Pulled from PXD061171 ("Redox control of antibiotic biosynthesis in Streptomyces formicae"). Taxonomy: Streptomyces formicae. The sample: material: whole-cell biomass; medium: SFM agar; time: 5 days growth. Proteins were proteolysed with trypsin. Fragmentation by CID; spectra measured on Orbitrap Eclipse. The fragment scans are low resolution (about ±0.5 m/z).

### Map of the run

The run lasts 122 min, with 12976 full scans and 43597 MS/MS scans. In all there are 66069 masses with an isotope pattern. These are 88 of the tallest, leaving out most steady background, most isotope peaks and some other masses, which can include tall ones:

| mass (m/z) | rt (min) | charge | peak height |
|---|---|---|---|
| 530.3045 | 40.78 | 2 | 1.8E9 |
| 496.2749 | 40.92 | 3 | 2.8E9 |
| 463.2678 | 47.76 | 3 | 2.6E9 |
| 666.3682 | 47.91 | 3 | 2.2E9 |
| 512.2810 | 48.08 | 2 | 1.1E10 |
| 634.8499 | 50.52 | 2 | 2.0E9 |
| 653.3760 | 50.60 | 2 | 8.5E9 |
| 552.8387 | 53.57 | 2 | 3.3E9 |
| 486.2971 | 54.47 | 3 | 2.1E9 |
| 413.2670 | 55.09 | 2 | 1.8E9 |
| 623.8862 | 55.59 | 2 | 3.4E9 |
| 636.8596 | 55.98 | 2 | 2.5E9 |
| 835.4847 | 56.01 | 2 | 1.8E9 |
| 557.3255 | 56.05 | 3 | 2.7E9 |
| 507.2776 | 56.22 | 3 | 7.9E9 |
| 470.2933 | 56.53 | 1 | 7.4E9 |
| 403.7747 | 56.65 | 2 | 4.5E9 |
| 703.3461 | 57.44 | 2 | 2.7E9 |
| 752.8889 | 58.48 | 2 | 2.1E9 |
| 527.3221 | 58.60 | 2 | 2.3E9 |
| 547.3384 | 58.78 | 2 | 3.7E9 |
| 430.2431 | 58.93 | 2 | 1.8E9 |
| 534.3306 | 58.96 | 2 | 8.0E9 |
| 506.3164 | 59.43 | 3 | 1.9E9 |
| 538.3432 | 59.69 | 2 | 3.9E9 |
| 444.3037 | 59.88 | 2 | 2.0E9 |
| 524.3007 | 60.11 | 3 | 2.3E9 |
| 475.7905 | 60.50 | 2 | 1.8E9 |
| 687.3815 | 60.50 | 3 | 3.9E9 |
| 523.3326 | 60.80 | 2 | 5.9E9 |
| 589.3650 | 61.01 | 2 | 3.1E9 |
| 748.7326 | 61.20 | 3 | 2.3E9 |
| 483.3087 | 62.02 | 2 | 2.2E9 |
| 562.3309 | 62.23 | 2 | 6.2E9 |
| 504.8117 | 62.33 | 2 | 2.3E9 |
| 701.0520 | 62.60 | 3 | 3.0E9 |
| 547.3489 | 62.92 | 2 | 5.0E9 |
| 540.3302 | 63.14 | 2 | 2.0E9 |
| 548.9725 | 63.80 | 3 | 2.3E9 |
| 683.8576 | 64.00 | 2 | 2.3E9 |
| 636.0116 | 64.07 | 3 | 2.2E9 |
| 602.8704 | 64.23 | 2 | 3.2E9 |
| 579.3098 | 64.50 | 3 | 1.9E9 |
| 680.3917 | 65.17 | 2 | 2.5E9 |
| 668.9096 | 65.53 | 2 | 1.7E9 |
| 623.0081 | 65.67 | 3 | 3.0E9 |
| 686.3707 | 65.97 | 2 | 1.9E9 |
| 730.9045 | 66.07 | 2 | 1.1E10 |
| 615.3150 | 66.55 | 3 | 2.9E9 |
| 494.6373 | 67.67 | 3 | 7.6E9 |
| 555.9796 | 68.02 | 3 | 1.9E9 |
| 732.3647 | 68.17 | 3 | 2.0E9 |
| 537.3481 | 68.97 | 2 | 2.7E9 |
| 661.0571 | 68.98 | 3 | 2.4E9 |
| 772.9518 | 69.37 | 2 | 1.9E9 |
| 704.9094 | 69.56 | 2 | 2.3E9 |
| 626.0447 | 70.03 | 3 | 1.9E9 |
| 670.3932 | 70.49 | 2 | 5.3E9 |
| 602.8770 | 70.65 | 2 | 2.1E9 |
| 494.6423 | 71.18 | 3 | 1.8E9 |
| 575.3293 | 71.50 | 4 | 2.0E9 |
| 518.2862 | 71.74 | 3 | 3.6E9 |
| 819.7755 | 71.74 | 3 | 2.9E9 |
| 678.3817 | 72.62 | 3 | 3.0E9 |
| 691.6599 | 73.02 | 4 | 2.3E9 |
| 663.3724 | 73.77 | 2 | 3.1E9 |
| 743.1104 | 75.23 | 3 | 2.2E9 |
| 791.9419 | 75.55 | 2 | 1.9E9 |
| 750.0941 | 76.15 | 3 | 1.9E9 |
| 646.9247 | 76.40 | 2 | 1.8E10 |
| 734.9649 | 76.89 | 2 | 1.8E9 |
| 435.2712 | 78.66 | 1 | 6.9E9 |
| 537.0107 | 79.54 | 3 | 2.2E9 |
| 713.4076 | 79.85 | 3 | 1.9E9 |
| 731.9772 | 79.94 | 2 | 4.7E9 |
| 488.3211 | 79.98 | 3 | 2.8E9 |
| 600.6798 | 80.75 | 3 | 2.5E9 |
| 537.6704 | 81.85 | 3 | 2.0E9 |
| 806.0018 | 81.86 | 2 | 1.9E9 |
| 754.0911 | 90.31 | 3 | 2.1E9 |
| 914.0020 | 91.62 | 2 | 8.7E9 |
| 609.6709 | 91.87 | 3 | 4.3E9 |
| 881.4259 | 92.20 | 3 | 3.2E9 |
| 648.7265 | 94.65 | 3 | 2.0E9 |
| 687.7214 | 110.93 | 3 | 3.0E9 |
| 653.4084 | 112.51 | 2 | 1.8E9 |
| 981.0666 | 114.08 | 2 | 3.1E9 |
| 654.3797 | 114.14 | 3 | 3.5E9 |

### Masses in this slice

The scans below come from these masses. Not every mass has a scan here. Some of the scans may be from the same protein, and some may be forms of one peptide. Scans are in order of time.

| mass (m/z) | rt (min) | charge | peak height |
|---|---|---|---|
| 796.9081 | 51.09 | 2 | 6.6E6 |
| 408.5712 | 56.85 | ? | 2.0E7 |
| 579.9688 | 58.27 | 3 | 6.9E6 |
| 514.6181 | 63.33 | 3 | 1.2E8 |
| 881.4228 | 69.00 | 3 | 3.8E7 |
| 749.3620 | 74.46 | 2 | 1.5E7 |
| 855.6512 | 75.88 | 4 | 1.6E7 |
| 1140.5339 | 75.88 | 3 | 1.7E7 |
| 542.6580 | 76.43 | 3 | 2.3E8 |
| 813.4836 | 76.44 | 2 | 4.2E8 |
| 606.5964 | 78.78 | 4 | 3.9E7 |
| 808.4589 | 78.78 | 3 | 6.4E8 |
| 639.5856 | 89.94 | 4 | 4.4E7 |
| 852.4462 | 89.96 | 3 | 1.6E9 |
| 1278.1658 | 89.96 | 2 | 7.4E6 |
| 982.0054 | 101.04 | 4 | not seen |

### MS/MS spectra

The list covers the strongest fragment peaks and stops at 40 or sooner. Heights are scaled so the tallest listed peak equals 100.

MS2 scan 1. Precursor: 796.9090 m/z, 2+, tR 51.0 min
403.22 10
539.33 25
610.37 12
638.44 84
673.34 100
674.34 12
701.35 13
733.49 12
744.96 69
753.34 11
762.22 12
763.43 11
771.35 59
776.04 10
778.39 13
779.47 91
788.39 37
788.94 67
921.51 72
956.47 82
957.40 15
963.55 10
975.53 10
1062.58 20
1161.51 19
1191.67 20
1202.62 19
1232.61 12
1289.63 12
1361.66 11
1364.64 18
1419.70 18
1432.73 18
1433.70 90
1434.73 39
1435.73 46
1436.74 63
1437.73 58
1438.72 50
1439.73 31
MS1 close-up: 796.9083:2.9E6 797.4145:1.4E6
Sequence: [TMTpro]-GAWNTGAVENNR
Confidence: low
Other contenders: none in contention
Source protein: Glutamine synthetase (KY5_2186, A0A291Q6Z0), if the peptide is right
What each peak is: 403.22 -> y3, 733.49 -> b4, 788.39 -> precursor-H2O++

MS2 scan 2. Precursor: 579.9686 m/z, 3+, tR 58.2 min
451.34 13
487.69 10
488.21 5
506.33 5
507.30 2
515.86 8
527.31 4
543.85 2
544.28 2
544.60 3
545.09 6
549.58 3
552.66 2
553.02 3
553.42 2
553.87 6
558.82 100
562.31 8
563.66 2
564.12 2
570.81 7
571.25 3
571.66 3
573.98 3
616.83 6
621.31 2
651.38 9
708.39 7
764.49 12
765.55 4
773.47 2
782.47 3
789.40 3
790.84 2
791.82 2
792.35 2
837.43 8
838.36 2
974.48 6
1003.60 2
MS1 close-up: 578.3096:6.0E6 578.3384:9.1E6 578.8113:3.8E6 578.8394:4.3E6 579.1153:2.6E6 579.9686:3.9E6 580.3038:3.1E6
Sequence: [TMTpro]-FQAIHESDM[Oxidation]ALR
Confidence: very high
Other contenders: none in contention
Source protein: Glutamine synthetase (KY5_2186, A0A291Q6Z0)
What each peak is: 506.33 -> y4, 621.31 -> y5, 708.39 -> y6, 837.43 -> y7, 974.48 -> y8, 487.69 -> y8++, 544.28 -> y9++, 651.38 -> b3, 764.49 -> b4, 451.34 -> b5++, 515.86 -> b6++, 558.82 -> b7++, 616.83 -> b8++, 782.47 -> b11++, 507.30 -> y4 iso1, 765.55 -> b4 iso1, 838.36 -> y7 iso1

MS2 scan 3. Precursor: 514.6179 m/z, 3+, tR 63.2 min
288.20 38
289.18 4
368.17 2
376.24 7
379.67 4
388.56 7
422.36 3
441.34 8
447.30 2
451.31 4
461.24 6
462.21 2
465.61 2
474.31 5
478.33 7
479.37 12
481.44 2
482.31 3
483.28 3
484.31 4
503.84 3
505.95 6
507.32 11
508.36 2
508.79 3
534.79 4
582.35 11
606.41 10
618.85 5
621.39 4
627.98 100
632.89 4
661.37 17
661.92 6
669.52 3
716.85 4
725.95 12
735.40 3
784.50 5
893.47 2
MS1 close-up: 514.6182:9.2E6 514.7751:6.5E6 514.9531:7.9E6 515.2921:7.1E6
Sequence: [TMTpro]-APPVDHFADLR
Confidence: very high
Other contenders: none in contention
Source protein: Glutamine synthetase (KY5_2186, A0A291Q6Z0)
What each peak is: 288.20 -> y2, 474.31 -> y4, 621.39 -> y5, 379.67 -> y6++, 376.24 -> b1, 669.52 -> b4, 784.50 -> b5, 534.79 -> b7++, 627.98 -> b9++

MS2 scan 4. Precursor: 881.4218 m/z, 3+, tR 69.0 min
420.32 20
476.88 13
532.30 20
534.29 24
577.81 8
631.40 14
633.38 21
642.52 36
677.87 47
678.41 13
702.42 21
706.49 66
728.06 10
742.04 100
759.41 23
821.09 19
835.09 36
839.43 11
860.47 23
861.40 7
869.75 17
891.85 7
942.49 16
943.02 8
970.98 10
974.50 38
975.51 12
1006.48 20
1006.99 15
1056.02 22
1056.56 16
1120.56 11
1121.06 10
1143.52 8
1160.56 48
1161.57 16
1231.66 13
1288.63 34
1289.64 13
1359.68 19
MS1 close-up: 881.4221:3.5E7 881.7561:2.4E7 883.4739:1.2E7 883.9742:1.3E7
Sequence: [TMTpro]-SFYHIDSEAGAWNTGAVENNR
Confidence: very high
Other contenders: none in contention
Source protein: Glutamine synthetase (KY5_2186, A0A291Q6Z0)
What each peak is: 532.30 -> y4, 631.40 -> y5, 759.41 -> y7, 860.47 -> y8, 974.50 -> y9, 1160.56 -> y10, 1231.66 -> y11, 1288.63 -> y12, 1359.68 -> y13, 839.43 -> b4, 420.32 -> b4++, 476.88 -> b5++, 534.29 -> b6++, 577.81 -> b7++, 642.52 -> b8++, 677.87 -> b9++, 706.49 -> b10++, 742.04 -> b11++, 835.09 -> b12++, 891.85 -> b13++, 942.49 -> b14++, 1006.48 -> b16++, 1056.02 -> b17++, 1120.56 -> b18++, 1143.52 -> y10-NH3, 702.42 -> y6 or b3, 970.98 -> y18++ or b15++, 861.40 -> y8 iso1, 975.51 -> y9 iso1, 1161.57 -> y10 iso1, 1289.64 -> y12 iso1

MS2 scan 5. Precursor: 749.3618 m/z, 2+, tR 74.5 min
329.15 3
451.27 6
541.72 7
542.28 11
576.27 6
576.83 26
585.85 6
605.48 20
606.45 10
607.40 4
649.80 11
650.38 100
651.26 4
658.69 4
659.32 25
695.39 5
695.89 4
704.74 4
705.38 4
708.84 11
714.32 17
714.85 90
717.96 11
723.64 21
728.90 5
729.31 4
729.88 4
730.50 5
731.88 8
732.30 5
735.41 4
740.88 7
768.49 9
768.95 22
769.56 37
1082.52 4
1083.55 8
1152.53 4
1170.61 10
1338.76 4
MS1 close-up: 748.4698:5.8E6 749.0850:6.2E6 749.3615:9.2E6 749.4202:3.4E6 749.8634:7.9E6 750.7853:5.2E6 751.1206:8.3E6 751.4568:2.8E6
Sequence: [TMTpro]-FQTSANESFY
Confidence: moderate
Other contenders: none in contention
Source protein: Glutamine synthetase (KY5_2186, A0A291Q6Z0), if the peptide is right
What each peak is: 329.15 -> y2, 659.32 -> y5, 730.50 -> y6, 768.49 -> b4, 1082.52 -> b7, 1152.53 -> b8-NH3

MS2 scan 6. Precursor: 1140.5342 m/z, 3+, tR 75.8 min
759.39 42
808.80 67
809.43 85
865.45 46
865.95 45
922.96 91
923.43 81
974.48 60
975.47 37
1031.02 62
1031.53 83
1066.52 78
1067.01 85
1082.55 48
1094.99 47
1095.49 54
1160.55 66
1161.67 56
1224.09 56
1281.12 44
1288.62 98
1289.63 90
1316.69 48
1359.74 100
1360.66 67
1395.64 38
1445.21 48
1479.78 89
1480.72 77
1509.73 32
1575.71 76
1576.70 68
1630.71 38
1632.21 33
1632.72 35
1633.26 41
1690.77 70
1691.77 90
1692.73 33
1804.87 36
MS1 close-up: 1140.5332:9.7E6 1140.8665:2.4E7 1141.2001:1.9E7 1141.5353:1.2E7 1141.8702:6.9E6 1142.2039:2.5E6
Against scan 4, this peptide measures about 777.34 Da heavier. Shared peaks include that scan's y7, y9, y10 and y12. Shifted by that mass, divided by the ion's charge: scan 4's b5++ to 865.45 (b12++ here), b6++ to 922.96 (b13++ here), b8++ to 1031.02 (b15++ here), b9++ to 1066.52 (b16++ here), b10++ to 1095.49 (b17++ here).
Sequence: [TMTpro]-FQTSANESFYHIDSEAGAWNTGAVENNR
Confidence: high
Other contenders: none in contention
Source protein: Glutamine synthetase (KY5_2186, A0A291Q6Z0)
What each peak is: 759.39 -> y7, 974.48 -> y9, 1160.55 -> y10, 1288.62 -> y12, 1575.71 -> y15, 1690.77 -> y16, 1082.55 -> b7, 1316.69 -> b9, 1479.78 -> b10, 865.45 -> b12++, 922.96 -> b13++, 1031.02 -> b15++, 1066.52 -> b16++, 1095.49 -> b17++, 1359.74 -> y13 or b22++, 975.47 -> y9 iso1, 1161.67 -> y10 iso1, 1289.63 -> y12 iso1, 1480.72 -> b10 iso1, 1576.70 -> y15 iso1, 1691.77 -> y16 iso1

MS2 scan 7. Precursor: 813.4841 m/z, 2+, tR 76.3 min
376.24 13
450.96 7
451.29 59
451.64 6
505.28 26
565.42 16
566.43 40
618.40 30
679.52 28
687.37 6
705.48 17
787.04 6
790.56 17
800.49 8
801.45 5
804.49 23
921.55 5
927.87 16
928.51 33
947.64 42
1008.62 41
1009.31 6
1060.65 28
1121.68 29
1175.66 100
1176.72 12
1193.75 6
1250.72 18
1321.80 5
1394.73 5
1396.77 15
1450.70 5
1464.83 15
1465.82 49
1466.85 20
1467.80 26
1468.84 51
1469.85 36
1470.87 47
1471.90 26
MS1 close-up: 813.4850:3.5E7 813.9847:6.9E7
Sequence: [TMTpro]-AEISLELDK[TMTpro]
Confidence: very high
Other contenders: none in contention
Source protein: Glutamine synthetase (KY5_2186, A0A291Q6Z0)
What each peak is: 451.29 -> y1, 566.43 -> y2, 679.52 -> y3, 921.55 -> y5, 1008.62 -> y6, 1121.68 -> y7, 1250.72 -> y8, 376.24 -> b1, 505.28 -> b2, 618.40 -> b3, 705.48 -> b4, 947.64 -> b6, 1060.65 -> b7, 1175.66 -> b8, 687.37 -> b4-H2O, 800.49 -> b5-H2O, 790.56 -> a5 or y4-H2O, 804.49 -> precursor-H2O++, 801.45 -> b5-H2O iso1, 1176.72 -> b8 iso1

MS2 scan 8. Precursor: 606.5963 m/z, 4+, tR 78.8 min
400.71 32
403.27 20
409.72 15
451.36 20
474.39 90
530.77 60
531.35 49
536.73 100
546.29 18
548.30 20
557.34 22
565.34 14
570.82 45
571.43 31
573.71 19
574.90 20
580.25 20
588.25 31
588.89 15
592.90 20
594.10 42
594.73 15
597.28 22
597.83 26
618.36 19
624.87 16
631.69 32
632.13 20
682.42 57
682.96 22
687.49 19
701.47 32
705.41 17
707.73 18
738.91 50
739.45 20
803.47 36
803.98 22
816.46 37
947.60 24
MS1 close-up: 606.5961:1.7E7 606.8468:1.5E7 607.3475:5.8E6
Compared with scan 7, the neutral mass is about 797.40 Da heavier. The peaks in common include scan 7's b3, b4 and b6.
Sequence: [TMTpro]-AEISLELDK[TMTpro]N[Deamidated]GLQVER
Confidence: very high
Other contenders: none in contention
Source protein: Glutamine synthetase (KY5_2186, A0A291Q6Z0)
What each peak is: 403.27 -> y3, 531.35 -> y4, 701.47 -> y6, 816.46 -> y7, 624.87 -> y8++, 682.42 -> y9++, 738.91 -> y10++, 803.47 -> y11++, 618.36 -> b3, 705.41 -> b4, 947.60 -> b6, 588.25 -> b8++, 687.49 -> b4-H2O

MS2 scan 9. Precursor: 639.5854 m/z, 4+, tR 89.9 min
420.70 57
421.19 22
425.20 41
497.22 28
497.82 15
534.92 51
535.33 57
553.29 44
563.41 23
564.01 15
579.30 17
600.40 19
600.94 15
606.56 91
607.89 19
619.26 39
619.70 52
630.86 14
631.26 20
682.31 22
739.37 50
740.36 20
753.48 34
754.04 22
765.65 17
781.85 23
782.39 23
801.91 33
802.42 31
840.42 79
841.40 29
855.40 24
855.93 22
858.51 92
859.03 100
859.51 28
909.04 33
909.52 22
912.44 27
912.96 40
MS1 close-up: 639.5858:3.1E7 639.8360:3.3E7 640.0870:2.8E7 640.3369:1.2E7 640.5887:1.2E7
Sequence: [TMTpro]-TVNINFFIHDPITGEQYSR
Confidence: very high
Other contenders: none in contention
Source protein: Glutamine synthetase (KY5_2186, A0A291Q6Z0)
What each peak is: 425.20 -> y3, 553.29 -> y4, 682.31 -> y5, 739.37 -> y6, 840.42 -> y7, 420.70 -> y7++, 781.85 -> y13++, 855.40 -> y14++, 912.44 -> y15++, 619.26 -> b3, 753.48 -> b10++, 801.91 -> b11++, 858.51 -> b12++, 909.04 -> b13++, 740.36 -> y6 iso1, 841.40 -> y7 iso1

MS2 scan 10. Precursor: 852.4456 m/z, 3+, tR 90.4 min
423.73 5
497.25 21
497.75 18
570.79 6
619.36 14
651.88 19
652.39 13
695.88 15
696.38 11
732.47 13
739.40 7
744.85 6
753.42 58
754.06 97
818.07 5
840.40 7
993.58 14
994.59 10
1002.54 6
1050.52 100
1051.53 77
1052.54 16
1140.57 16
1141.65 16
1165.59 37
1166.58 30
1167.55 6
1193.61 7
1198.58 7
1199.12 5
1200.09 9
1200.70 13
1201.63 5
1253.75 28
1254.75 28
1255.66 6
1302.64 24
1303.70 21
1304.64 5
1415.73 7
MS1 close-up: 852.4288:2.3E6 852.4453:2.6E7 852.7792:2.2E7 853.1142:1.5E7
Same neutral mass as scan 9, at another charge and at about the same time. Recurring here: that scan's b3, b10++, y6 and y7.
Sequence: [TMTpro]-TVNINFFIHDPITGEQYSR
Confidence: very high
Other contenders: none in contention
Source protein: Glutamine synthetase (KY5_2186, A0A291Q6Z0)
What each peak is: 739.40 -> y6, 840.40 -> y7, 1050.52 -> y9, 1165.59 -> y10, 1302.64 -> y11, 651.88 -> y11++, 1415.73 -> y12, 619.36 -> b3, 732.47 -> b4, 423.73 -> b5++, 993.58 -> b6, 497.25 -> b6++, 1140.57 -> b7, 1253.75 -> b8, 695.88 -> b9++, 753.42 -> b10++, 994.59 -> b6 iso1, 1051.53 -> y9 iso1, 1166.58 -> y10 iso1, 1303.70 -> y11 iso1

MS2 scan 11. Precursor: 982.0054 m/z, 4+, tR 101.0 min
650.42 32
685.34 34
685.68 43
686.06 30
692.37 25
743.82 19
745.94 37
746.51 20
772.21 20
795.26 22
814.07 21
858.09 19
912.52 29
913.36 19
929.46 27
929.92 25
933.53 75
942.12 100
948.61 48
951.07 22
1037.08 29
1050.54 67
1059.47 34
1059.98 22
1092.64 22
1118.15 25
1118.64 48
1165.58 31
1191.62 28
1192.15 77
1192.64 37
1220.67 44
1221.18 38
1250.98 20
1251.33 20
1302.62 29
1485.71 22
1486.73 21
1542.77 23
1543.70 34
Sequence: [TMTpro]-K[TMTpro]AEAYLASTGIADTAYFGPEAEFYVFDNVR as its M+1 isotope
Confidence: high
Other contenders: none in contention
Source protein: Glutamine synthetase (KY5_2186, A0A291Q6Z0)
What each peak is: 650.42 -> y5, 912.52 -> y7, 1059.47 -> y8, 1485.71 -> y12, 1542.77 -> y13, 1543.70 -> b9, 1037.08 -> b15++, 1118.15 -> b16++, 772.21 -> y13++ or b9++, 913.36 -> y7 iso1, 1486.73 -> y12 iso1

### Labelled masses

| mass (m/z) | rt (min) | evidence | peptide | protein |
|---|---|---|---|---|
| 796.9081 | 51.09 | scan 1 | [TMTpro]-GAWNTGAVENNR (only a guess) | Glutamine synthetase (A0A291Q6Z0), if the peptide is right |
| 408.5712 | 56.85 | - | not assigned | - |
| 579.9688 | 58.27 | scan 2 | [TMTpro]-FQAIHESDM[Oxidation]ALR | Glutamine synthetase (A0A291Q6Z0) |
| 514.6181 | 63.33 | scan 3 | [TMTpro]-APPVDHFADLR | Glutamine synthetase (A0A291Q6Z0) |
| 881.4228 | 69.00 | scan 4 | [TMTpro]-SFYHIDSEAGAWNTGAVENNR | Glutamine synthetase (A0A291Q6Z0) |
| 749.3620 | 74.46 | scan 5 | [TMTpro]-FQTSANESFY (uncertain) | Glutamine synthetase (A0A291Q6Z0), if the peptide is right |
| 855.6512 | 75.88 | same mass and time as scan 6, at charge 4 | [TMTpro]-FQTSANESFYHIDSEAGAWNTGAVENNR | Glutamine synthetase (A0A291Q6Z0) |
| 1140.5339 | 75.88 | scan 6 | [TMTpro]-FQTSANESFYHIDSEAGAWNTGAVENNR | Glutamine synthetase (A0A291Q6Z0) |
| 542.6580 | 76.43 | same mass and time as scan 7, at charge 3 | [TMTpro]-AEISLELDK[TMTpro] | Glutamine synthetase (A0A291Q6Z0) |
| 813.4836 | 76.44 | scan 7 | [TMTpro]-AEISLELDK[TMTpro] | Glutamine synthetase (A0A291Q6Z0) |
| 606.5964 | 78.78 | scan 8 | [TMTpro]-AEISLELDK[TMTpro]N[Deamidated]GLQVER | Glutamine synthetase (A0A291Q6Z0) |
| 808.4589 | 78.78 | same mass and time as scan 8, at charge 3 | [TMTpro]-AEISLELDK[TMTpro]N[Deamidated]GLQVER | Glutamine synthetase (A0A291Q6Z0) |
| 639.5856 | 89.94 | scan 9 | [TMTpro]-TVNINFFIHDPITGEQYSR | Glutamine synthetase (A0A291Q6Z0) |
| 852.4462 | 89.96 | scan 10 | [TMTpro]-TVNINFFIHDPITGEQYSR | Glutamine synthetase (A0A291Q6Z0) |
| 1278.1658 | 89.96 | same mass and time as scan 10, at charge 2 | [TMTpro]-TVNINFFIHDPITGEQYSR | Glutamine synthetase (A0A291Q6Z0) |
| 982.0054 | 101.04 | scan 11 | [TMTpro]-K[TMTpro]AEAYLASTGIADTAYFGPEAEFYVFDNVR as its M+1 isotope | Glutamine synthetase (A0A291Q6Z0) |

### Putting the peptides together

- Scans 2, 3, 4, 6, 7, 8, 9, 10 and 11: 8 peptides of Glutamine synthetase (KY5_2186, A0A291Q6Z0). These scans cover residues 58-69, 85-103, 111-168 and 181-207 of its 470 residues. Scans 1 and 5 may belong here too.